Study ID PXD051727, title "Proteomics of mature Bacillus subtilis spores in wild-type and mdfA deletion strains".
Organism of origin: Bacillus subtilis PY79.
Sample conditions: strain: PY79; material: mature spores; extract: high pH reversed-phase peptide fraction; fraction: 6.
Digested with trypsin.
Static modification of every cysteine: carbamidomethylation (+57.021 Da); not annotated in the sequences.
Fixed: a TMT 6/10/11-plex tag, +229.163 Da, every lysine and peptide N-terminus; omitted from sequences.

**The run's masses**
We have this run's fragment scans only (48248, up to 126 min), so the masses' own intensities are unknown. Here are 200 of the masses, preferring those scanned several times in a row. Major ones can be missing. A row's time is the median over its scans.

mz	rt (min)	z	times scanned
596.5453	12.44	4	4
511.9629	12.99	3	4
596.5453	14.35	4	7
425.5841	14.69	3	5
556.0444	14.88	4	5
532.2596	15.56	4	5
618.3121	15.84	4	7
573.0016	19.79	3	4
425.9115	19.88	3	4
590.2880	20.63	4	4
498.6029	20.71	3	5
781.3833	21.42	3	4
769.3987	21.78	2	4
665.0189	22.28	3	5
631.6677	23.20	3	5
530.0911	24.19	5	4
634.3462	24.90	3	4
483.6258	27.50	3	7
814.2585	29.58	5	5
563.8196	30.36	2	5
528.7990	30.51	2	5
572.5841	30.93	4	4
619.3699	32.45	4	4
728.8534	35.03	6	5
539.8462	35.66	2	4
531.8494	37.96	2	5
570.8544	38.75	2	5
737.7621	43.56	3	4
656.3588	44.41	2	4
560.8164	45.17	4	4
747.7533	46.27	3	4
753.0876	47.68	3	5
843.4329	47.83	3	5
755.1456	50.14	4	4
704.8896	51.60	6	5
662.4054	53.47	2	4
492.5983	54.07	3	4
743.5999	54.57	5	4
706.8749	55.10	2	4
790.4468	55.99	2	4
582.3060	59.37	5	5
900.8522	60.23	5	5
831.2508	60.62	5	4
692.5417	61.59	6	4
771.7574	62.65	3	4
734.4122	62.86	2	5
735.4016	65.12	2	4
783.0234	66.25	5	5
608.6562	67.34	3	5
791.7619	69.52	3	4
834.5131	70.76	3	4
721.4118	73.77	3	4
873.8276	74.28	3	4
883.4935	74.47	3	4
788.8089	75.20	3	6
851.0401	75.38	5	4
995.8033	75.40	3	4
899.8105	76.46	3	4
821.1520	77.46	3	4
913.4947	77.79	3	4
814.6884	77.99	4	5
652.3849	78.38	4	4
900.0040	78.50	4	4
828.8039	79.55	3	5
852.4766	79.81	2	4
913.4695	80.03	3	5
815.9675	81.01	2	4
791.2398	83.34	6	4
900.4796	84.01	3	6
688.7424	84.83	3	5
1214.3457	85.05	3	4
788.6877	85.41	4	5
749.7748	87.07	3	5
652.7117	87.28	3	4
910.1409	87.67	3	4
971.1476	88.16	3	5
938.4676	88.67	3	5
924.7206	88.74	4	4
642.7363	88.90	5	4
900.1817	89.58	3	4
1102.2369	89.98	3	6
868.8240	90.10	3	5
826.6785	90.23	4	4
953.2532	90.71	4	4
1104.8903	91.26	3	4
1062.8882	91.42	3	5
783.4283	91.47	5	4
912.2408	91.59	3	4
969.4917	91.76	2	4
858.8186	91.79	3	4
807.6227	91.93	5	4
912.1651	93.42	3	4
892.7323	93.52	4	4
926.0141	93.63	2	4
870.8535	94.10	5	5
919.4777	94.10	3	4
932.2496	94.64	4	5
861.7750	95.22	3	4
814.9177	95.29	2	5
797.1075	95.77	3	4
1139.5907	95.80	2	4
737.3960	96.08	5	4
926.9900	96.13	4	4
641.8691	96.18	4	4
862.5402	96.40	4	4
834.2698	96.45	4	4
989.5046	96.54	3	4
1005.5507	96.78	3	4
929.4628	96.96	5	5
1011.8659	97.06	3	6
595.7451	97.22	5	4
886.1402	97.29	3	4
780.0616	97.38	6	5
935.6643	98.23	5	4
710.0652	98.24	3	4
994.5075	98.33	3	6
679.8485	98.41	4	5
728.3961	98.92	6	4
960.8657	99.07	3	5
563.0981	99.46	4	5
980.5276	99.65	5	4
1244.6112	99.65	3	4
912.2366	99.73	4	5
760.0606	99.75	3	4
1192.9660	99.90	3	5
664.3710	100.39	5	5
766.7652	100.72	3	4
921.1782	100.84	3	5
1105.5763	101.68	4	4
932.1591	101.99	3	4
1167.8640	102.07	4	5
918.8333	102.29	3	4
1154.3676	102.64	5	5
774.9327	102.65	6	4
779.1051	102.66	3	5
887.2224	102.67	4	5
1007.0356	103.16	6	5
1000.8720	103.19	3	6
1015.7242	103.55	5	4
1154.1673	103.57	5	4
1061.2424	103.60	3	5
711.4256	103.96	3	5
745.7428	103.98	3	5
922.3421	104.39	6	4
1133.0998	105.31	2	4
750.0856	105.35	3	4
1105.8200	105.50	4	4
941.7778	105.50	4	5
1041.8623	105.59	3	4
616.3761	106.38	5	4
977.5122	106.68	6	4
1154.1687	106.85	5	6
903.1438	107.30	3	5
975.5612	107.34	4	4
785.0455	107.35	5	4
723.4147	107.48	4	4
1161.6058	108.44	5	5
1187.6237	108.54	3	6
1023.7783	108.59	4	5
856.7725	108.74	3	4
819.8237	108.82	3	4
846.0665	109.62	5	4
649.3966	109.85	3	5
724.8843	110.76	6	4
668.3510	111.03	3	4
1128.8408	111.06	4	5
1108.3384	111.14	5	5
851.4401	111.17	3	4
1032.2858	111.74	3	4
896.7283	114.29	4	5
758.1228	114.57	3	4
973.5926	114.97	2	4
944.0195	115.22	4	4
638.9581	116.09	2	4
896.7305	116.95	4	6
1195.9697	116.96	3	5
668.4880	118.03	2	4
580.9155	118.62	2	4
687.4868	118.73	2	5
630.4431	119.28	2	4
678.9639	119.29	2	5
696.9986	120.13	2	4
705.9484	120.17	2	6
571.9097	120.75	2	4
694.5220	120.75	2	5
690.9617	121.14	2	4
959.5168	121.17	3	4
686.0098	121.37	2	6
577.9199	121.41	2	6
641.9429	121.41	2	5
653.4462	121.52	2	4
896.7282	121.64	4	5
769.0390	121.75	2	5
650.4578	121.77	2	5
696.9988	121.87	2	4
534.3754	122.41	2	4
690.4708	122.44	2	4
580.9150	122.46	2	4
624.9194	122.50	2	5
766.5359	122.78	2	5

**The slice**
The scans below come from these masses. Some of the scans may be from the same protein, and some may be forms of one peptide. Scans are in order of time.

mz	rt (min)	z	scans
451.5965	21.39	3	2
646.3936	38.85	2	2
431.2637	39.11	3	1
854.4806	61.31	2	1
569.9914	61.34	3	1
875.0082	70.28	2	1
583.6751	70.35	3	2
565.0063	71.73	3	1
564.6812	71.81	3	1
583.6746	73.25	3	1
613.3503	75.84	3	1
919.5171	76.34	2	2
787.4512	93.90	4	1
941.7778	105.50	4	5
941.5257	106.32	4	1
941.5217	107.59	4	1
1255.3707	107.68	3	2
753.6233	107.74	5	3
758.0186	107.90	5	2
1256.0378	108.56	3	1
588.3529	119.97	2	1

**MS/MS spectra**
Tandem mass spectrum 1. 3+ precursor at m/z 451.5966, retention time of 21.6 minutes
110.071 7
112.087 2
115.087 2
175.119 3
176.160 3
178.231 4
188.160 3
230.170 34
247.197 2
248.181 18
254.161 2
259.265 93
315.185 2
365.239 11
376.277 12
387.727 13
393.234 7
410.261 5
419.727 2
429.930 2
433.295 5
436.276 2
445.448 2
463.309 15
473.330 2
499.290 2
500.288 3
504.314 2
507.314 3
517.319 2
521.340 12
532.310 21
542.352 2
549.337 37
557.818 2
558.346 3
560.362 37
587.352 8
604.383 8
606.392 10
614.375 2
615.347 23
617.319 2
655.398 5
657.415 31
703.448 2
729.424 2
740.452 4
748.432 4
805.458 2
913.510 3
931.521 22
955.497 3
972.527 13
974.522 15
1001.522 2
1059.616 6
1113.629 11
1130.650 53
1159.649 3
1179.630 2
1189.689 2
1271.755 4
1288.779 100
Putative peptide: YRM[Oxidation]PPSK (99%)
Fragment annotation: imm R-NH3 = 112.087 | intact tag = 230.170 | a1 = 365.239 | y1 = 376.277 | b1 = 393.234 | y2 = 463.309 | a2 = 521.340 | b2-NH3 = 532.310 | y3-H2O = 542.352 | b2 = 549.337 | y3 = 560.362 | y4 = 657.415 | b4-CH4SO = 729.424 | y5-CH4SO = 740.452 | b6-CH4SO = 913.510

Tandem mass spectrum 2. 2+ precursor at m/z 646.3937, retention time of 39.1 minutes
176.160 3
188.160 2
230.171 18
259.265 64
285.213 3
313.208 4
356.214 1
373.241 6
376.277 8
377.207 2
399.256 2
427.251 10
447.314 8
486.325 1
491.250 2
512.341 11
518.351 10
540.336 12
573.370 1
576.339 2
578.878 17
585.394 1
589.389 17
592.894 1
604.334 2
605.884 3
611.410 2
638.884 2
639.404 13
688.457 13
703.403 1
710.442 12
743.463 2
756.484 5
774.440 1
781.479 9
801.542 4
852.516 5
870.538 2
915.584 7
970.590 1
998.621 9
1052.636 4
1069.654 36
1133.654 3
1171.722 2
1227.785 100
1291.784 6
Putative peptide: M[Oxidation]NIVAAAK (99%)
Fragment annotation: intact tag = 230.171 | y1 = 376.277 | b1 = 377.207 | b2-CH4SO = 427.251 | y2 = 447.314 | b2 = 491.250 | y3 = 518.351 | b3-CH4SO = 540.336 | a3 = 576.339 | y4 = 589.389 | b3 = 604.334 | b4-CH4SO = 639.404 | y5 = 688.457 | b4 = 703.403 | b5-CH4SO = 710.442 | b5 = 774.440 | b6-CH4SO = 781.479 | y6 = 801.542 | b7-CH4SO = 852.516 | y7 = 915.584 | precursor = 1291.784

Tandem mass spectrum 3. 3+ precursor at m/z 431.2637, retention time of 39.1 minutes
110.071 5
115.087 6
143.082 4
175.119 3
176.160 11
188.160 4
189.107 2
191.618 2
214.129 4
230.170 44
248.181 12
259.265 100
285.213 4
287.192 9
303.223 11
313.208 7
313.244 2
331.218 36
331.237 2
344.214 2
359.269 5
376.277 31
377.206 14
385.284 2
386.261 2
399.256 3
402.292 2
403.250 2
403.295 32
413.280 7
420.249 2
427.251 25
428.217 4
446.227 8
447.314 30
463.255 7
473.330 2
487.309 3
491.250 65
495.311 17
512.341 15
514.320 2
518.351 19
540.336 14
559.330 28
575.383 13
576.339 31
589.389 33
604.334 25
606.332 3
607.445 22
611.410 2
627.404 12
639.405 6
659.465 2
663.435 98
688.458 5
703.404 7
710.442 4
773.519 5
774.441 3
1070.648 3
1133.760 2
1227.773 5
Same neutral mass as scan 2, at another charge and at about the same time. Recurring here: that scan's b3, b4, b5, y1, y2, y3, y4 and y5.
Putative peptide: M[Oxidation]NIVAAAK (99%)
Fragment annotation: intact tag = 230.170 | y1 = 376.277 | b1 = 377.206 | b2-CH4SO = 427.251 | y2 = 447.314 | a2 = 463.255 | b2 = 491.250 | y3 = 518.351 | b3-CH4SO = 540.336 | a3 = 576.339 | y4 = 589.389 | b3 = 604.334 | b4-CH4SO = 639.405 | y5 = 688.458 | b4 = 703.404 | b5-CH4SO = 710.442 | b5 = 774.441

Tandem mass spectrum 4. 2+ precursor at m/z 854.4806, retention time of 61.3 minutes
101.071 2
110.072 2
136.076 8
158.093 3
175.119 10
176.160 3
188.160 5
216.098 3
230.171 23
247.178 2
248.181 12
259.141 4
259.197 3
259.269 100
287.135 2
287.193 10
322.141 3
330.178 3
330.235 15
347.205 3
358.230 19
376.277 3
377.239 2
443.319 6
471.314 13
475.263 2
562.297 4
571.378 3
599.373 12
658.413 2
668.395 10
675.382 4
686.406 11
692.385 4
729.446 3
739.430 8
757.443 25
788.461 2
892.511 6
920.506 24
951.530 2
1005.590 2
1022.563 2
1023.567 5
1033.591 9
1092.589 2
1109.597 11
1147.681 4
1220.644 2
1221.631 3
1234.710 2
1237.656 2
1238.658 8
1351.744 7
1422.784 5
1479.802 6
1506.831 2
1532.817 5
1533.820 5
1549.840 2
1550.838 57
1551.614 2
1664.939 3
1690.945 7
Putative peptide: GALQSAYLLSQATR (99%)
Fragment annotation: imm Q = 101.071 | imm Y = 136.076 | y1-NH3 = 158.093 | y1 = 175.119 | int(QS) = 216.098 | intact tag = 230.171 | y2-NH3 = 259.141 | a1 = 259.197 | int(QSA) = 287.135 | b1 = 287.193 | int(SAY) = 322.141 | y3-NH3 = 330.178 | a2 = 330.235 | y3 = 347.205 | b2 = 358.230 | a3 = 443.319 | b3 = 471.314 | y4 = 475.263 | y5 = 562.297 | a4 = 571.378 | b4 = 599.373 | a5 = 658.413 | b5-H2O = 668.395 | y6 = 675.382 | b5 = 686.406 | a6 = 729.446 | b6-H2O = 739.430 | b6 = 757.443 | y7 = 788.461 | a7 = 892.511 | b7 = 920.506 | y8 = 951.530 | a8 = 1005.590 | y9 = 1022.563 | b8 = 1033.591 | y10 = 1109.597 | y11 = 1237.656

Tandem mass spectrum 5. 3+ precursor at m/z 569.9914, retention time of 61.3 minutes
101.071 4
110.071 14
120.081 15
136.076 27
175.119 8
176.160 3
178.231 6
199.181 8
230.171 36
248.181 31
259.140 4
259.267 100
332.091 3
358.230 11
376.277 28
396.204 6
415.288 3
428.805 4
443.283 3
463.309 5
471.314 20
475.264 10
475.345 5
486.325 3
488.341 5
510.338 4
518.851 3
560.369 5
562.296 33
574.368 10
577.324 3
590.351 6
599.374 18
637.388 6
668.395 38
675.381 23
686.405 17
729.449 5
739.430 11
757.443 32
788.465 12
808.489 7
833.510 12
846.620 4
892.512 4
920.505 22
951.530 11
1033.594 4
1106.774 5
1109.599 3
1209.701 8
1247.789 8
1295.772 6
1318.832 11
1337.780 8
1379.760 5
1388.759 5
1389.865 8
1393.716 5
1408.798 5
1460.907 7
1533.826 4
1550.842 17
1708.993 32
Same neutral mass as scan 4, in a different charge state and at about the same time. Recurring here: scan 4's b8, y1, y4, y5, y6, y7, y8 and y10.
Putative peptide: GALQSAYLLSQATR (99%)
Fragment annotation: imm Q = 101.071 | imm Y = 136.076 | y1 = 175.119 | intact tag = 230.171 | y2-NH3 = 259.140 | b2 = 358.230 | b3 = 471.314 | y4 = 475.264 | y5 = 562.296 | b4 = 599.374 | b5-H2O = 668.395 | y6 = 675.381 | b5 = 686.405 | a6 = 729.449 | b6-H2O = 739.430 | b6 = 757.443 | y7 = 788.465 | a7 = 892.512 | b7 = 920.505 | y8 = 951.530 | b8 = 1033.594 | y10 = 1109.599

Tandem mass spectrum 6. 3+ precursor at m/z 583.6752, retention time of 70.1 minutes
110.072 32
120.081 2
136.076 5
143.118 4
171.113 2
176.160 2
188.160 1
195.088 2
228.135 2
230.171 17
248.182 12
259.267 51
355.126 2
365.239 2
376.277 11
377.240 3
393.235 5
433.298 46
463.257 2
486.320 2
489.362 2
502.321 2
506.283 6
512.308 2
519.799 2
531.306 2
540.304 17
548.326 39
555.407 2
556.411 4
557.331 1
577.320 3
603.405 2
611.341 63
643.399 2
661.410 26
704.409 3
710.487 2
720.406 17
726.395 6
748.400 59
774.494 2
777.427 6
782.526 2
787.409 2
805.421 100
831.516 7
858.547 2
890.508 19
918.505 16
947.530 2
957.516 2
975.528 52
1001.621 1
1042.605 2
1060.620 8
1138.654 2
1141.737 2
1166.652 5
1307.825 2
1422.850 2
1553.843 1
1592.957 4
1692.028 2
Putative peptide: YFAHGLGILN[Deamidated]GK (99%)
Fragment annotation: imm H = 110.072 | imm F = 120.081 | imm Y = 136.076 | int(GL-CO) = 143.118 | int(GL) = 171.113 | int(HG) = 195.088 | int(GLG) = 228.135 | intact tag = 230.171 | a1 = 365.239 | y1 = 376.277 | b1 = 393.235 | y2 = 433.298 | a2 = 512.308 | b2 = 540.304 | y3 = 548.326 | b3 = 611.341 | y4-H2O = 643.399 | y4 = 661.410 | a4 = 720.406 | b4 = 748.400 | y5 = 774.494 | a5 = 777.427 | b5-H2O = 787.409 | b5 = 805.421 | y6 = 831.516 | a6 = 890.508 | b6 = 918.505 | a7 = 947.530 | b7-H2O = 957.516 | b7 = 975.528 | y8 = 1001.621

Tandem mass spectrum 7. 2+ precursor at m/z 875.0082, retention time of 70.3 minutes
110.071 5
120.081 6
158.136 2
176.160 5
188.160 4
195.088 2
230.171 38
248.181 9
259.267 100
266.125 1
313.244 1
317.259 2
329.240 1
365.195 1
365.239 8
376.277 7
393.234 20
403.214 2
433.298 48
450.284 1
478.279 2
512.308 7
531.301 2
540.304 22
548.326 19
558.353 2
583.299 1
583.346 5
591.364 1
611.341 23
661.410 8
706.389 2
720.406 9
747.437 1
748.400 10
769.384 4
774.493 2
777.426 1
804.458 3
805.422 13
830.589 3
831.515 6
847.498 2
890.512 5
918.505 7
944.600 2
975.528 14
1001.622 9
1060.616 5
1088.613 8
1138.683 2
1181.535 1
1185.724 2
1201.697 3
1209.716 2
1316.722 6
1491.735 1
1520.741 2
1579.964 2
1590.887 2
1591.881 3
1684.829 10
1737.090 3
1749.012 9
Same neutral mass as scan 6, at another charge and at about the same time. The peaks in common include that scan's b7, y1, y2, y3, y4, y5, y6 and y8.
Putative peptide: YFAHGLGILN[Deamidated]GK (99%)
Fragment annotation: imm H = 110.071 | imm F = 120.081 | int(HG) = 195.088 | intact tag = 230.171 | int(AHG) = 266.125 | int(HGLG) = 365.195 | a1 = 365.239 | y1 = 376.277 | b1 = 393.234 | y2 = 433.298 | a2 = 512.308 | y3-NH3 = 531.301 | b2 = 540.304 | y3 = 548.326 | a3 = 583.346 | b3 = 611.341 | y4 = 661.410 | a4 = 720.406 | b4 = 748.400 | y5 = 774.493 | a5 = 777.426 | b5 = 805.422 | y6 = 831.515 | a6 = 890.512 | b6 = 918.505 | y7 = 944.600 | b7 = 975.528 | y8 = 1001.622 | a8 = 1060.616 | b8 = 1088.613 | y9 = 1138.683 | b9 = 1201.697 | y10 = 1209.716 | b10 = 1316.722 | precursor = 1749.012

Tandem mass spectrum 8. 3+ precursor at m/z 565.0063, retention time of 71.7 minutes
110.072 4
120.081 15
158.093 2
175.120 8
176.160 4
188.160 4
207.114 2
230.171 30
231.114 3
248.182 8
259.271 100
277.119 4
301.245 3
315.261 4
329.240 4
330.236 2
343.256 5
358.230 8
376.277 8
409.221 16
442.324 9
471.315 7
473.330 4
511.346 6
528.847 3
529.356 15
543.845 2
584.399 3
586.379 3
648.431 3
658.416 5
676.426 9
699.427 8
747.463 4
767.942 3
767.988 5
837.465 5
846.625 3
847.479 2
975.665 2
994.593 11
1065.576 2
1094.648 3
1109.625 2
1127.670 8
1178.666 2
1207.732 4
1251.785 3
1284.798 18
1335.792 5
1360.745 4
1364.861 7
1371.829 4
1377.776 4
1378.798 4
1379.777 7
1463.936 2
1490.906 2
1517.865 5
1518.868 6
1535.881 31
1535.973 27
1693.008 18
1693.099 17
Putative peptide: QIIDKLN[Deamidated]SFR (99%)
Fragment annotation: imm F = 120.081 | y1-NH3 = 158.093 | y1 = 175.120 | intact tag = 230.171 | a1 = 330.236 | b1 = 358.230 | y3 = 409.221 | b2 = 471.315 | b5^2 = 528.847 | b3 = 584.399 | int(IDK) = 586.379 | b4 = 699.427 | y6 = 994.593 | y7 = 1109.625 | b7 = 1284.798 | y9 = 1335.792 | b8 = 1371.829 | precursor = 1693.008

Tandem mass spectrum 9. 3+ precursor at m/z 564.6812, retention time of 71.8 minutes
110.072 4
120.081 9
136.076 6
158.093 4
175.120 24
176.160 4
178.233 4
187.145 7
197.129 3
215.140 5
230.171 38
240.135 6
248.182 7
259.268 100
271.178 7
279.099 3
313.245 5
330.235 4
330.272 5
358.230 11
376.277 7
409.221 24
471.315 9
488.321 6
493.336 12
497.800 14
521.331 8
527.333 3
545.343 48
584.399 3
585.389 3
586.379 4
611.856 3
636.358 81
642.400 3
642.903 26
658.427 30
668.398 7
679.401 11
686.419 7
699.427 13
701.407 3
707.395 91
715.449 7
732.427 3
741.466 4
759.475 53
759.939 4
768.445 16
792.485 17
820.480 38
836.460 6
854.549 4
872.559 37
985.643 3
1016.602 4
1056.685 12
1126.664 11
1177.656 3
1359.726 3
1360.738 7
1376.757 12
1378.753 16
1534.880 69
Relative to scan 8, the neutral mass is about 0.98 Da lighter. Recurring here: scan 8's b1, b2, b3, b4, y1 and y3.
Putative peptide: QIIDKLNSFR (99%)
Fragment annotation: imm F = 120.081 | y1-NH3 = 158.093 | y1 = 175.120 | intact tag = 230.171 | a1 = 330.235 | b1 = 358.230 | y3 = 409.221 | b2 = 471.315 | b3 = 584.399 | b6^2 = 585.389 | b4 = 699.427 | b5 = 1056.685

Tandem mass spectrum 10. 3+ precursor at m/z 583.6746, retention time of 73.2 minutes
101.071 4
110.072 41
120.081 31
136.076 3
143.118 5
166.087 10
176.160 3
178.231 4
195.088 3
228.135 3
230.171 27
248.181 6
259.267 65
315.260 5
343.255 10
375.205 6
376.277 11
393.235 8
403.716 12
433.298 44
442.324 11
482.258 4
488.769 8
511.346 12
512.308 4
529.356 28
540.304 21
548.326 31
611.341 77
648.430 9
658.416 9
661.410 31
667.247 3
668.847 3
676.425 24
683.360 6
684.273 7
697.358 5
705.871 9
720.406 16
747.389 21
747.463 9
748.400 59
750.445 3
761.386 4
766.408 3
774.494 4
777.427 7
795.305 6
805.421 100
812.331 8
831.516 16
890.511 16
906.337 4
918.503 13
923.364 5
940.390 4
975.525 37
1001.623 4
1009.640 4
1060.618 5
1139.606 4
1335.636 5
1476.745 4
Same neutral mass as scan 7, at another charge, but 3 min later. Shared peaks include that scan's b7, y1, y2, y3, y4, y5, y6 and y8.
Putative peptide: YFAHGLGILN[Deamidated]GK (99%)
Fragment annotation: imm H = 110.072 | imm F = 120.081 | imm Y = 136.076 | int(HG) = 195.088 | int(GLG) = 228.135 | intact tag = 230.171 | y1 = 376.277 | b1 = 393.235 | y2 = 433.298 | a2 = 512.308 | b2 = 540.304 | y3 = 548.326 | b3 = 611.341 | y4 = 661.410 | a4 = 720.406 | b4 = 748.400 | y5 = 774.494 | a5 = 777.427 | b5 = 805.421 | y6 = 831.516 | a6 = 890.511 | b6 = 918.503 | b7 = 975.525 | y8 = 1001.623

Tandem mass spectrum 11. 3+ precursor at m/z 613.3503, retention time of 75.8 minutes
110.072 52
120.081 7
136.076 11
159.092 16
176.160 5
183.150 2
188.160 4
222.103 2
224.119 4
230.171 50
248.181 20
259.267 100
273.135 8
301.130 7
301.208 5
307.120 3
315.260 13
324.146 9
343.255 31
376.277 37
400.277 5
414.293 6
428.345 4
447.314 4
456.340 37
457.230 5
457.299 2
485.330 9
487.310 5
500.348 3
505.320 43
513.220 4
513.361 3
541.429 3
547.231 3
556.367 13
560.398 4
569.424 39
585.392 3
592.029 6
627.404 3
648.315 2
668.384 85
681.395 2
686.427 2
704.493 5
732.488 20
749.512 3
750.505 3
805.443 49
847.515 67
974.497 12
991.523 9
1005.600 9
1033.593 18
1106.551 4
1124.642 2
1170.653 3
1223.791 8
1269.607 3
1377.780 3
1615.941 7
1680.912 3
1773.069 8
Putative peptide: IILYDWHYEK (90%)
Fragment annotation: imm H = 110.072 | imm Y = 136.076 | imm W = 159.092 | intact tag = 230.171 | int(HY-CO) = 273.135 | int(HY) = 301.130 | a1 = 315.260 | int(WH) = 324.146 | b1 = 343.255 | y1 = 376.277 | a2 = 428.345 | b2 = 456.340 | y2-H2O = 487.310 | y2 = 505.320 | a3 = 541.429 | b3 = 569.424 | y3 = 668.384 | a4 = 704.493 | b4 = 732.488 | y4 = 805.443 | b5 = 847.515 | y5-NH3 = 974.497 | y5 = 991.523 | a6 = 1005.600 | b6 = 1033.593 | y6 = 1106.551 | b7 = 1170.653 | y7 = 1269.607

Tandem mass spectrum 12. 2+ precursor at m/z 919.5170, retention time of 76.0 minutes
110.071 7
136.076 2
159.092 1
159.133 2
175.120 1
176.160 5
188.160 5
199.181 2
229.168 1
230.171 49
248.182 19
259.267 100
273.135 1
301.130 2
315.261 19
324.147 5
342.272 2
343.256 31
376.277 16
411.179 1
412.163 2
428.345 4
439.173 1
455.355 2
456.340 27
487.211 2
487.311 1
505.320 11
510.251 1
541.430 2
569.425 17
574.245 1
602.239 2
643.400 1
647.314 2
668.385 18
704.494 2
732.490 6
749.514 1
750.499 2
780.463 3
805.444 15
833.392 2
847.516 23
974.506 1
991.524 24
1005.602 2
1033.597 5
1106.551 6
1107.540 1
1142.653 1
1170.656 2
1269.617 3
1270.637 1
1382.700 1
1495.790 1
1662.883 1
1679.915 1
The same neutral mass as scan 11, at another charge and at about the same time. Shared peaks include that scan's b7, y1, y2, y3, y4, y5, y6 and y7.
Putative peptide: IILYDWHYEK (99%)
Fragment annotation: imm H = 110.071 | imm Y = 136.076 | imm W = 159.092 | intact tag = 230.171 | int(HY-CO) = 273.135 | int(HY) = 301.130 | a1 = 315.261 | int(WH) = 324.147 | b1 = 343.256 | y1 = 376.277 | a2 = 428.345 | int(DWH) = 439.173 | b2 = 456.340 | int(WHY) = 487.211 | y2-H2O = 487.311 | y2 = 505.320 | a3 = 541.430 | b3 = 569.425 | int(YDWH) = 602.239 | y3 = 668.385 | a4 = 704.494 | b4 = 732.490 | y4 = 805.444 | b5 = 847.516 | y5-NH3 = 974.506 | y5 = 991.524 | a6 = 1005.602 | b6 = 1033.597 | y6 = 1106.551 | b7 = 1170.656 | y7 = 1269.617 | y8 = 1382.700 | y9 = 1495.790

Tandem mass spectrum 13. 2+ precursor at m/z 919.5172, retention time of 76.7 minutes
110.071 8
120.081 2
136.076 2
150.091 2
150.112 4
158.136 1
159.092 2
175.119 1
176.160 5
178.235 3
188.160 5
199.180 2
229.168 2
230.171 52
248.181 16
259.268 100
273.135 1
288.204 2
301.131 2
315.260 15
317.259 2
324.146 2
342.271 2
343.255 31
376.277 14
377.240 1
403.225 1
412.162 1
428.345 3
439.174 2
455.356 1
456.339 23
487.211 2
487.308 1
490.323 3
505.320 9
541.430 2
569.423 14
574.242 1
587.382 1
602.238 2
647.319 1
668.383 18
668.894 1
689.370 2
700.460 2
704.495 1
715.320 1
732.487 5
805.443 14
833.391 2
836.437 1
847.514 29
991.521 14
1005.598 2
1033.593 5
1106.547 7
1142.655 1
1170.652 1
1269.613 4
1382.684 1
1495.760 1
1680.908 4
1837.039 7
Same precursor as scan 12. The peaks in common include that scan's y1, y2, y3, y4, y5, y6, y7 and y8.
Putative peptide: IILYDWHYEK (99%)
Fragment annotation: imm H = 110.071 | imm Y = 136.076 | imm W = 159.092 | intact tag = 230.171 | int(HY-CO) = 273.135 | int(HY) = 301.131 | a1 = 315.260 | int(WH) = 324.146 | b1 = 343.255 | y1 = 376.277 | a2 = 428.345 | int(DWH) = 439.174 | b2 = 456.339 | int(WHY) = 487.211 | y2-H2O = 487.308 | y2 = 505.320 | a3 = 541.430 | b3 = 569.423 | int(YDWH) = 602.238 | y3 = 668.383 | a4 = 704.495 | b4 = 732.487 | y4 = 805.443 | b5 = 847.514 | y5 = 991.521 | a6 = 1005.598 | b6 = 1033.593 | y6 = 1106.547 | a7 = 1142.655 | b7 = 1170.652 | y7 = 1269.613 | y8 = 1382.684

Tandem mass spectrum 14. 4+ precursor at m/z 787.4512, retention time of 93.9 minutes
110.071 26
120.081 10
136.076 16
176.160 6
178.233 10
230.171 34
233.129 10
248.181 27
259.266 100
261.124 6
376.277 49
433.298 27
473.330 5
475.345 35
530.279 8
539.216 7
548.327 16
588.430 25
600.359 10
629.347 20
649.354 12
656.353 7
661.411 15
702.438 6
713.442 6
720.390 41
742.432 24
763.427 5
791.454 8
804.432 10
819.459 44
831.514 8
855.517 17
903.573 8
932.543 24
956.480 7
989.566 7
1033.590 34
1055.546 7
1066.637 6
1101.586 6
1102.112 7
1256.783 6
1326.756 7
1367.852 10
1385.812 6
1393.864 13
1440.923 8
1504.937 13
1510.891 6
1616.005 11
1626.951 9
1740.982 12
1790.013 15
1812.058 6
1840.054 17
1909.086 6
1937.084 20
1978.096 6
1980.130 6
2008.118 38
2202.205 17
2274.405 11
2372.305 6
Putative peptide: GENVILLGEDKYFAHGLGILN[Deamidated]GK selected as M+1 (90%)
Fragment annotation: imm H = 110.071 | imm F = 120.081 | imm Y = 136.076 | intact tag = 230.171 | y1 = 376.277 | y2 = 433.298 | b3 = 530.279 | y3 = 548.327 | b4 = 629.347 | y4 = 661.411 | b5 = 742.432 | y6 = 831.514 | b6 = 855.517 | b11 = 1626.951 | b12 = 1790.013 | a13 = 1909.086 | b13 = 1937.084 | a14 = 1980.130 | b14 = 2008.118 | b16 = 2202.205 | b18 = 2372.305

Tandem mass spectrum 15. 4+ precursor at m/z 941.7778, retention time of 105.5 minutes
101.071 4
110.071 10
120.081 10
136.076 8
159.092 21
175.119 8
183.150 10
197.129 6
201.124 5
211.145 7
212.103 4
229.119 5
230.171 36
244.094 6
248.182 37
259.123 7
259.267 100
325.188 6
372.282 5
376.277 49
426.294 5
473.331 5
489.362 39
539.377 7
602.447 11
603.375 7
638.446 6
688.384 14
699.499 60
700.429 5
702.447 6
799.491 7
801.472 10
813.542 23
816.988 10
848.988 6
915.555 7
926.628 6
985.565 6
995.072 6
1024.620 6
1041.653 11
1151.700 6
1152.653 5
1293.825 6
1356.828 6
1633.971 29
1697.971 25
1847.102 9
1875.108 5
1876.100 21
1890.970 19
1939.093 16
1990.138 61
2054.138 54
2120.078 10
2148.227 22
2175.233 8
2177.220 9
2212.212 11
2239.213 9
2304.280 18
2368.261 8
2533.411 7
Putative peptide: M[Oxidation]IIVSGQLLRPQDIENWQIDQDLNPLLK (90%)
Fragment annotation: imm Q = 101.071 | imm W = 159.092 | intact tag = 230.171 | int(LNP) = 325.188 | y1 = 376.277 | b2-CH4SO = 426.294 | y2 = 489.362 | b3-CH4SO = 539.377 | y3 = 602.447 | b3 = 603.375 | b4-CH4SO = 638.446 | y4 = 699.499 | b4 = 702.447 | y5 = 813.542 | b13^2 = 848.988 | y6 = 926.628 | y7-NH3 = 1024.620 | y7 = 1041.653 | y8-H2O = 1151.700 | b10 = 1356.828 | b15-CH4SO = 1875.108 | b15 = 1939.093 | b17-CH4SO = 2175.233 | b17 = 2239.213

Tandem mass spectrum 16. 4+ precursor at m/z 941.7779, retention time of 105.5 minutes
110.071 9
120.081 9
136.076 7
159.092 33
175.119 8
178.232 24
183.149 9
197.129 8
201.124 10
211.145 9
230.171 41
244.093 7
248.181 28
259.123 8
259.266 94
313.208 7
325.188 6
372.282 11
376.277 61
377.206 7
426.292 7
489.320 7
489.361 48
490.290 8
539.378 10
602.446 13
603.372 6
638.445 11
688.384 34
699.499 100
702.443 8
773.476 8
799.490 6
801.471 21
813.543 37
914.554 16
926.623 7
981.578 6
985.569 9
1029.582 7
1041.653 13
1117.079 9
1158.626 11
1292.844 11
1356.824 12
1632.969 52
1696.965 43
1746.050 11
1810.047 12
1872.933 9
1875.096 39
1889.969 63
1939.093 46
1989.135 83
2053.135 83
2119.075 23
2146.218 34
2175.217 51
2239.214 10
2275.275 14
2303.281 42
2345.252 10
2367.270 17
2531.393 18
The same precursor as scan 15 and at about the same time. The peaks in common include scan 15's b17, y1, y2, y3, y4, y5, y6 and y7.
Putative peptide: M[Oxidation]IIVSGQLLRPQDIENWQIDQDLNPLLK (99%)
Fragment annotation: imm W = 159.092 | intact tag = 230.171 | int(LNP) = 325.188 | y1 = 376.277 | b1 = 377.206 | b2-CH4SO = 426.292 | y2 = 489.361 | b2 = 490.290 | b3-CH4SO = 539.378 | y3 = 602.446 | b3 = 603.372 | b4-CH4SO = 638.445 | y4 = 699.499 | b4 = 702.443 | y5 = 813.543 | y6 = 926.623 | y7 = 1041.653 | b10 = 1356.824 | b13-CH4SO = 1632.969 | b13 = 1696.965 | b14-CH4SO = 1746.050 | b14 = 1810.047 | b15-CH4SO = 1875.096 | b15 = 1939.093 | b16-CH4SO = 1989.135 | b16 = 2053.135 | b17-CH4SO = 2175.217 | b17 = 2239.214 | b18-CH4SO = 2303.281 | b18 = 2367.270 | b20-CH4SO = 2531.393

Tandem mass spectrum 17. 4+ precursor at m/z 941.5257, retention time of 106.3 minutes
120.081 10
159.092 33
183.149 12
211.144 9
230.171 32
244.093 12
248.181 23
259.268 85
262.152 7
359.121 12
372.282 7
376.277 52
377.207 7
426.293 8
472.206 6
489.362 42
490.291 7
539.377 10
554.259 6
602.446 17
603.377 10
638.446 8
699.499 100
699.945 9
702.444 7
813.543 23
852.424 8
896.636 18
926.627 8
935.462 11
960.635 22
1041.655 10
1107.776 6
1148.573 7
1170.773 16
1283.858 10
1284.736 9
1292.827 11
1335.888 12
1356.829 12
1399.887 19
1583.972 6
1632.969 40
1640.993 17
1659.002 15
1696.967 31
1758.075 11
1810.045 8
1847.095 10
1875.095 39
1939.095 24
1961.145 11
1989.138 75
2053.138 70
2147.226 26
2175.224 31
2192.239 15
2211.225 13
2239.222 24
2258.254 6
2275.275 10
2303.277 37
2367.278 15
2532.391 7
Putative peptide: M[Oxidation]IIVSGQLLRPQDIENWQIDQNLNPLLK (99%)
Fragment annotation: imm W = 159.092 | intact tag = 230.171 | y1 = 376.277 | b1 = 377.207 | b2-CH4SO = 426.293 | int(DIEN) = 472.206 | y2 = 489.362 | b2 = 490.291 | b3-CH4SO = 539.377 | y3 = 602.446 | b3 = 603.377 | b4-CH4SO = 638.446 | y4 = 699.499 | b4 = 702.444 | y5 = 813.543 | y6 = 926.627 | b10-CH4SO = 1292.827 | b10 = 1356.829 | b13-CH4SO = 1632.969 | b13 = 1696.967 | b14 = 1810.045 | b15-CH4SO = 1875.095 | b15 = 1939.095 | b16-CH4SO = 1989.138 | b16 = 2053.138 | b17-CH4SO = 2175.224 | a17 = 2211.225 | b17 = 2239.222 | b18-CH4SO = 2303.277 | b18 = 2367.278

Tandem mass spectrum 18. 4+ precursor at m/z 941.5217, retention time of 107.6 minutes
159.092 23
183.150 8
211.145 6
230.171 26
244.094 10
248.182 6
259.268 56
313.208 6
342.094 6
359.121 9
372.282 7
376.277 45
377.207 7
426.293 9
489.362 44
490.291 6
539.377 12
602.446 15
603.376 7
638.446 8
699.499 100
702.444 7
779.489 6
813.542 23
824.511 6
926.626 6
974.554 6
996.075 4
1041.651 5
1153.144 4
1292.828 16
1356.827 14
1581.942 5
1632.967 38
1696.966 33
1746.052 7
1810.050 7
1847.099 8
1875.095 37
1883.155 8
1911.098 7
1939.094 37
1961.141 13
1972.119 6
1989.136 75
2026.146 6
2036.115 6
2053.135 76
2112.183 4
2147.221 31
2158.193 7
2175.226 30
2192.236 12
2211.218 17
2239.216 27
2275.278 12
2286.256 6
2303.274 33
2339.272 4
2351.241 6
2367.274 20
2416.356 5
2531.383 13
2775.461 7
The same precursor as scan 17. Recurring here: scan 17's b17, b18, y1, y2, y3, y4, y5 and y6.
Putative peptide: M[Oxidation]IIVSGQLLRPQDIENWQIDQNLNPLLK (90%)
Fragment annotation: imm W = 159.092 | int(PL-CO) = 183.150 | int(PL) = 211.145 | intact tag = 230.171 | int(QD) = 244.094 | y1 = 376.277 | b1 = 377.207 | b2-CH4SO = 426.293 | y2 = 489.362 | b2 = 490.291 | b3-CH4SO = 539.377 | y3 = 602.446 | b3 = 603.376 | b4-CH4SO = 638.446 | y4 = 699.499 | b4 = 702.444 | y5 = 813.542 | y6 = 926.626 | b7 = 974.554 | b10-CH4SO = 1292.828 | b10 = 1356.827 | b12 = 1581.942 | b13-CH4SO = 1632.967 | b13 = 1696.966 | b14-CH4SO = 1746.052 | b14 = 1810.050 | b15-CH4SO = 1875.095 | a15 = 1911.098 | b15 = 1939.094 | b16-CH4SO = 1989.136 | b16-NH3 = 2036.115 | b16 = 2053.135 | b17-CH4SO = 2175.226 | a17 = 2211.218 | b17 = 2239.216 | b18-CH4SO = 2303.274 | a18 = 2339.272 | b18 = 2367.274 | b19-CH4SO = 2416.356 | b20-CH4SO = 2531.383

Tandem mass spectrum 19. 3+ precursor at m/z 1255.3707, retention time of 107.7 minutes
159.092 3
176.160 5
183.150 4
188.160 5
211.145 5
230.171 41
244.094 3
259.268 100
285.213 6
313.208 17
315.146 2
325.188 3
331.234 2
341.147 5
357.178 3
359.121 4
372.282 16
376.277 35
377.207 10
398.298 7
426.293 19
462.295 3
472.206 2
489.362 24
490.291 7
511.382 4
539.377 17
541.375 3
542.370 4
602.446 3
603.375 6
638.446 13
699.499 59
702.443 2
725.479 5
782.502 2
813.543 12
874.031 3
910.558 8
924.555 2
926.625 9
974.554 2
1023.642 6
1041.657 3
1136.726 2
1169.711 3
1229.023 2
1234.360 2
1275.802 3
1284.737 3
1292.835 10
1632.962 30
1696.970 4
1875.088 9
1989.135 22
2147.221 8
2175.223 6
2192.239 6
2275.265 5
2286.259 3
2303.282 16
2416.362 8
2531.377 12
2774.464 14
Same neutral mass as scan 16, in a different charge state, but 2 min later. The peaks in common include that scan's b13, y1, y2, y3, y4, y5, y6 and y7.
Putative peptide: M[Oxidation]IIVSGQLLRPQDIENWQIDQDLNPLLK (99%)
Fragment annotation: imm W = 159.092 | intact tag = 230.171 | int(LNP) = 325.188 | int(PQD) = 341.147 | int(QDI) = 357.178 | int(DQD) = 359.121 | y1 = 376.277 | b1 = 377.207 | b2-CH4SO = 426.293 | a2 = 462.295 | int(DIEN) = 472.206 | y2 = 489.362 | b2 = 490.291 | b3-CH4SO = 539.377 | y3 = 602.446 | b3 = 603.375 | b4-CH4SO = 638.446 | y4 = 699.499 | b4 = 702.443 | b5-CH4SO = 725.479 | b6-CH4SO = 782.502 | y5 = 813.543 | b7-CH4SO = 910.558 | y6 = 926.625 | b7 = 974.554 | y7-H2O = 1023.642 | y7 = 1041.657 | b9-CH4SO = 1136.726 | y8 = 1169.711 | y9 = 1284.737 | b10-CH4SO = 1292.835 | b13-CH4SO = 1632.962 | b13 = 1696.970 | b15-CH4SO = 1875.088 | b16-CH4SO = 1989.135 | b17-CH4SO = 2175.223 | b18-CH4SO = 2303.282 | b19-CH4SO = 2416.362 | b20-CH4SO = 2531.377 | b22-CH4SO = 2774.464

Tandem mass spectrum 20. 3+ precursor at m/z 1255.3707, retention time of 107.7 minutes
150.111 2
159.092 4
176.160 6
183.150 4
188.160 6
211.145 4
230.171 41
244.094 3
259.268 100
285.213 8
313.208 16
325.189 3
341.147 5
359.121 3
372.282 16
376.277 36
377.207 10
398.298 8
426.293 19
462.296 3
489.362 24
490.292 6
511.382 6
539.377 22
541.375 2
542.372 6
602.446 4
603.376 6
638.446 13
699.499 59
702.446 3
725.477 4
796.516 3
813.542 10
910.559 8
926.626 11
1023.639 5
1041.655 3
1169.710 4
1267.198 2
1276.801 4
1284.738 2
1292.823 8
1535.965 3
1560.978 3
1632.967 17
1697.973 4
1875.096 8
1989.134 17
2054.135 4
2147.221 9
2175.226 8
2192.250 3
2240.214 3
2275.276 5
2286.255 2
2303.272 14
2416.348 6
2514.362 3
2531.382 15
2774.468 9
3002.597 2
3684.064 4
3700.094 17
The same precursor as scan 19 and at about the same time. The peaks in common include that scan's y2, y3, y4, y5, y6, y7, y8 and y9.
Putative peptide: M[Oxidation]IIVSGQLLRPQDIENWQIDQDLNPLLK (90%)
Fragment annotation: imm W = 159.092 | intact tag = 230.171 | int(LNP) = 325.189 | int(PQD) = 341.147 | int(DQD) = 359.121 | y1 = 376.277 | b1 = 377.207 | b2-CH4SO = 426.293 | a2 = 462.296 | y2 = 489.362 | b2 = 490.292 | b3-CH4SO = 539.377 | y3 = 602.446 | b3 = 603.376 | b4-CH4SO = 638.446 | y4 = 699.499 | b4 = 702.446 | b5-CH4SO = 725.477 | y5-NH3 = 796.516 | y5 = 813.542 | b7-CH4SO = 910.559 | y6 = 926.626 | y7-H2O = 1023.639 | y7 = 1041.655 | y8 = 1169.710 | y9 = 1284.738 | b10-CH4SO = 1292.823 | b13-CH4SO = 1632.967 | b15-CH4SO = 1875.096 | b16-CH4SO = 1989.134 | b17-CH4SO = 2175.226 | b18-CH4SO = 2303.272 | b19-CH4SO = 2416.348 | b20-CH4SO = 2531.382 | b22-CH4SO = 2774.468

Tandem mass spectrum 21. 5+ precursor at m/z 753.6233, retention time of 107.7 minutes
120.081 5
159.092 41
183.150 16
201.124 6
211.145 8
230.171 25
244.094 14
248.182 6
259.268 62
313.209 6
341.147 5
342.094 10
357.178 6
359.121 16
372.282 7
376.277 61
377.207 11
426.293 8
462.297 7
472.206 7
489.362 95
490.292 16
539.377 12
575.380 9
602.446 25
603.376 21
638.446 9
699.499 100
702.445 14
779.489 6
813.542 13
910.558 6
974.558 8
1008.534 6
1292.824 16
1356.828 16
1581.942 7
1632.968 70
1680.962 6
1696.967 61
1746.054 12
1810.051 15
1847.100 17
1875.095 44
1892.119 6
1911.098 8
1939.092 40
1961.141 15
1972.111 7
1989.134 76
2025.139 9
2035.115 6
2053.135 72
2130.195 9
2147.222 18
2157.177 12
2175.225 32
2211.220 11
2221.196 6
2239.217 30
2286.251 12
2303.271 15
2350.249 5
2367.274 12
Same neutral mass as scan 15, at another charge, but 2 min later. Recurring here: that scan's b10, b15, b17, y1, y2, y3, y4 and y5.
Putative peptide: M[Oxidation]IIVSGQLLRPQDIENWQIDQDLNPLLK (98%)
Fragment annotation: imm W = 159.092 | int(PL-CO) = 183.150 | int(PL) = 211.145 | intact tag = 230.171 | int(QD) = 244.094 | int(PQD) = 341.147 | int(QDI) = 357.178 | int(DQD) = 359.121 | y1 = 376.277 | b1 = 377.207 | b2-CH4SO = 426.293 | a2 = 462.297 | int(DIEN) = 472.206 | y2 = 489.362 | b2 = 490.292 | b3-CH4SO = 539.377 | a3 = 575.380 | y3 = 602.446 | b3 = 603.376 | b4-CH4SO = 638.446 | y4 = 699.499 | b4 = 702.445 | y5 = 813.542 | b7-CH4SO = 910.558 | b7 = 974.558 | b10-CH4SO = 1292.824 | b10 = 1356.828 | b12 = 1581.942 | b13-CH4SO = 1632.968 | b13 = 1696.967 | b14-CH4SO = 1746.054 | b14 = 1810.051 | b15-CH4SO = 1875.095 | a15 = 1911.098 | b15 = 1939.092 | b16-CH4SO = 1989.134 | a16 = 2025.139 | b16-H2O = 2035.115 | b16 = 2053.135 | b17-CH4SO = 2175.225 | a17 = 2211.220 | b17-H2O = 2221.196 | b17 = 2239.217 | b18-CH4SO = 2303.271 | b18-NH3 = 2350.249 | b18 = 2367.274

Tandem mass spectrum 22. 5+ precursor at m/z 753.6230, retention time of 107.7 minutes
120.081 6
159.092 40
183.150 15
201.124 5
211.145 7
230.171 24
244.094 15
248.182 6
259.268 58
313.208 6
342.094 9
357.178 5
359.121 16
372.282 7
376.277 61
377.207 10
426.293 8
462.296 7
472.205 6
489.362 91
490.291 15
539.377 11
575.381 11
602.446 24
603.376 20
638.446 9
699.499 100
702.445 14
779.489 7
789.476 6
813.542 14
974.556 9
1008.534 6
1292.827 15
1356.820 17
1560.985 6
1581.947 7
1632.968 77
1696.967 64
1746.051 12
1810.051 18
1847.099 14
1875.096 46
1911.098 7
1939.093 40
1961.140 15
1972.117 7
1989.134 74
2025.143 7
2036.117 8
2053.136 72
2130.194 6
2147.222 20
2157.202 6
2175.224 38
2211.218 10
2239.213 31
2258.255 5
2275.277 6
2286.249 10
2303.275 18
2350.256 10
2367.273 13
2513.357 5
The same precursor as scan 21 and at about the same time. Shared peaks include scan 21's b16, b17, b18, y1, y2, y3, y4 and y5.
Putative peptide: M[Oxidation]IIVSGQLLRPQDIENWQIDQDLNPLLK (98%)
Fragment annotation: imm W = 159.092 | int(PL-CO) = 183.150 | int(PL) = 211.145 | intact tag = 230.171 | int(QD) = 244.094 | int(QDI) = 357.178 | int(DQD) = 359.121 | y1 = 376.277 | b1 = 377.207 | b2-CH4SO = 426.293 | a2 = 462.296 | int(DIEN) = 472.205 | y2 = 489.362 | b2 = 490.291 | b3-CH4SO = 539.377 | a3 = 575.381 | y3 = 602.446 | b3 = 603.376 | b4-CH4SO = 638.446 | y4 = 699.499 | b4 = 702.445 | b5 = 789.476 | y5 = 813.542 | b7 = 974.556 | b10-CH4SO = 1292.827 | b10 = 1356.820 | b12 = 1581.947 | b13-CH4SO = 1632.968 | b13 = 1696.967 | b14-CH4SO = 1746.051 | b14 = 1810.051 | b15-CH4SO = 1875.096 | a15 = 1911.098 | b15 = 1939.093 | b16-CH4SO = 1989.134 | a16 = 2025.143 | b16-NH3 = 2036.117 | b16 = 2053.136 | b17-CH4SO = 2175.224 | a17 = 2211.218 | b17 = 2239.213 | b18-CH4SO = 2303.275 | b18-NH3 = 2350.256 | b18 = 2367.273

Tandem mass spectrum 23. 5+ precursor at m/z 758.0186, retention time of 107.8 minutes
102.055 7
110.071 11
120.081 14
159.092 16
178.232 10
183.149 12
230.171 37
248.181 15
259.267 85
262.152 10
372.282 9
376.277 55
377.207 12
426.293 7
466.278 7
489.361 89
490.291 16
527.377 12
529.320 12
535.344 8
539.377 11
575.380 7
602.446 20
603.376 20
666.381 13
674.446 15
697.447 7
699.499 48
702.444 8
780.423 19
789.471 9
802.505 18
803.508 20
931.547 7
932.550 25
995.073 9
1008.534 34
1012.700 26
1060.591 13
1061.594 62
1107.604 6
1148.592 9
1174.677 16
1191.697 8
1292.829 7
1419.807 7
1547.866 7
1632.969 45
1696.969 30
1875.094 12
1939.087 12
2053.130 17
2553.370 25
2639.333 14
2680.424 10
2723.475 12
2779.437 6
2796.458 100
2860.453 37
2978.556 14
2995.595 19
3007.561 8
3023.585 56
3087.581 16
Against scan 19, the neutral mass is about 21.97 Da heavier. Recurring here: scan 19's b2, b3, b4, b13, y1, y2, y3 and y4. Moved by the same mass: scan 19's y8 to 1191.697.
Putative peptide: M[Oxidation]IIVSGQLLRPQDIENWQIDQDLNPLLK, carrying a sodium ion in place of a proton (+21.982 Da) at an undetermined site (90%)
Fragment annotation: imm E = 102.055 | imm W = 159.092 | intact tag = 230.171 | y1 = 376.277 | b1 = 377.207 | b2-CH4SO = 426.293 | y2 = 489.361 | b2 = 490.291 | b3-CH4SO = 539.377 | a3 = 575.380 | y3 = 602.446 | b3 = 603.376 | a4 = 674.446 | y4 = 699.499 | b4 = 702.444 | b5 = 789.471 | y8-NH3 = 1174.677 | y8 = 1191.697 | b10-CH4SO = 1292.829 | y10 = 1419.807 | y11 = 1547.866 | b13-CH4SO = 1632.969 | b13 = 1696.969 | b15-CH4SO = 1875.094 | b15 = 1939.087 | b16 = 2053.130 | b22-CH4SO = 2796.458 | b22 = 2860.453 | b24-CH4SO = 3023.585 | b24 = 3087.581

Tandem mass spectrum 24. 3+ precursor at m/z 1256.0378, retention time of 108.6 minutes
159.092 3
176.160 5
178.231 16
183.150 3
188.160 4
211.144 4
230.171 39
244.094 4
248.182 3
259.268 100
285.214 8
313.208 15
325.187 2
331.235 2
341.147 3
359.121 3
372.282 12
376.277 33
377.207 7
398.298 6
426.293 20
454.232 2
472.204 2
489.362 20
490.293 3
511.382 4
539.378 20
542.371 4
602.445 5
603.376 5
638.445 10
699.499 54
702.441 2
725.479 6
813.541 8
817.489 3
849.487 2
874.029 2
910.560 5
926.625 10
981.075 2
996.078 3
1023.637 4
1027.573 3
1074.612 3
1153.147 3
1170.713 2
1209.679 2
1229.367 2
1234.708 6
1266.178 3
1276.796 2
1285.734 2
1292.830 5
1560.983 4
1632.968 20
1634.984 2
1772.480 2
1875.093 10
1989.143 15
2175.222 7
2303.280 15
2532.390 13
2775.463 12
Putative peptide: M[Oxidation]IIVSGQ[Deamidated]LLRPQDIENWQIDQNLNPLLK selected as M+2 (35%); or M[Oxidation]IIVSGQLLRPQ[Deamidated]DIENWQIDQNLNPLLK selected as M+2 (30%); or M[Oxidation]IIVSGQLLRPQDIEN[Deamidated]WQIDQNLNPLLK selected as M+2 (15%); or M[Oxidation]IIVSGQLLRPQDIENWQIDQNLNPLLK selected as M+3 (5%)
Fragment annotation, assuming the first: imm W = 159.092 | intact tag = 230.171 | int(LNP) = 325.187 | int(PQD) = 341.147 | y1 = 376.277 | b1 = 377.207 | b2-CH4SO = 426.293 | int(PQDI) = 454.232 | int(DIEN) = 472.204 | y2 = 489.362 | b2 = 490.293 | b3-CH4SO = 539.378 | y3 = 602.445 | b3 = 603.376 | b4-CH4SO = 638.445 | y4 = 699.499 | b4 = 702.441 | b5-CH4SO = 725.479 | y5 = 813.541 | b13^2 = 849.487 | y6 = 926.625 | y7-NH3 = 1023.637 | b16^2 = 1027.573 | b20-CH4SO = 2532.390

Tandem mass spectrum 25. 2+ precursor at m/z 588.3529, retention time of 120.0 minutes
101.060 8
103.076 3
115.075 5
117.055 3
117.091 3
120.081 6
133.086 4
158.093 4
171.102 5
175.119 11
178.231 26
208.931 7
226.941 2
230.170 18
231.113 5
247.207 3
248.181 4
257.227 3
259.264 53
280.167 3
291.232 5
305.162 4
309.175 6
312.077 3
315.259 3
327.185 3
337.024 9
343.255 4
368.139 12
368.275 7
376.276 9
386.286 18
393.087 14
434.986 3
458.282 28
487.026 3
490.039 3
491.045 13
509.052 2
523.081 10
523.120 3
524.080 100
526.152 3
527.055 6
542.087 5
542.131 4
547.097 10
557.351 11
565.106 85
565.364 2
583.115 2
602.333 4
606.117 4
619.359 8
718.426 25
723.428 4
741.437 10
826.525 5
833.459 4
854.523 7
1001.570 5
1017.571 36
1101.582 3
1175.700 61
Putative peptide: LDVPSLFR (99%)
Fragment annotation: imm F = 120.081 | y1-NH3 = 158.093 | y1 = 175.119 | intact tag = 230.170 | y2-NH3 = 305.162 | a1 = 315.259 | b1 = 343.255 | b2 = 458.282 | b3 = 557.351 | y5-NH3 = 602.333 | y5 = 619.359 | y6 = 718.426 | b5-H2O = 723.428 | b5 = 741.437 | a6 = 826.525 | y7 = 833.459 | b6 = 854.523 | precursor = 1175.700

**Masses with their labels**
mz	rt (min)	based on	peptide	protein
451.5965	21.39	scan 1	YRM[Oxidation]PPSK	tgl
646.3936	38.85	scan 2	M[Oxidation]NIVAAAK	tgl
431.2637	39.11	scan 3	M[Oxidation]NIVAAAK	tgl
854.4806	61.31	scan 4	GALQSAYLLSQATR	tgl
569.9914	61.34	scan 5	GALQSAYLLSQATR	tgl
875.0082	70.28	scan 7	YFAHGLGILN[Deamidated]GK	tgl
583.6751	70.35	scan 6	YFAHGLGILN[Deamidated]GK	tgl
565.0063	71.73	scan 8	QIIDKLN[Deamidated]SFR	tgl
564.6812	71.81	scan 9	QIIDKLNSFR	tgl
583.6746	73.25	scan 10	YFAHGLGILN[Deamidated]GK	tgl
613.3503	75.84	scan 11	IILYDWHYEK	tgl
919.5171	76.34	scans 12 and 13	IILYDWHYEK	tgl
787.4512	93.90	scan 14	GENVILLGEDKYFAHGLGILN[Deamidated]GK selected as M+1	tgl
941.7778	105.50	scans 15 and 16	M[Oxidation]IIVSGQLLRPQDIENWQIDQDLNPLLK	tgl
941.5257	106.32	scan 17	M[Oxidation]IIVSGQLLRPQDIENWQIDQNLNPLLK	a variant or close relative of tgl
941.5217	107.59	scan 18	M[Oxidation]IIVSGQLLRPQDIENWQIDQNLNPLLK	a variant or close relative of tgl
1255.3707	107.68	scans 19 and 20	M[Oxidation]IIVSGQLLRPQDIENWQIDQDLNPLLK	tgl
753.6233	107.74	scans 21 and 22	M[Oxidation]IIVSGQLLRPQDIENWQIDQDLNPLLK	tgl
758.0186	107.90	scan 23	M[Oxidation]IIVSGQLLRPQDIENWQIDQDLNPLLK and a sodium ion in place of a proton (+21.982 Da), position not fixed by the fragments	tgl
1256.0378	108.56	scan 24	M[Oxidation]IIVSGQ[Deamidated]LLRPQDIENWQIDQNLNPLLK selected as M+2 (uncertain)	a variant or close relative of tgl
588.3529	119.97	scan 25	LDVPSLFR	tgl

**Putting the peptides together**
- Scans 1, 2, 3, 4, 5, 6, 7, 8, 9, 10, 11, 12, 13, 14, 15, 16, 17, 18, 19, 20, 21, 22, 23, 24 and 25: 10 peptides of Protein-glutamine gamma-glutamyltransferase (tgl, P40746) or of its close relatives.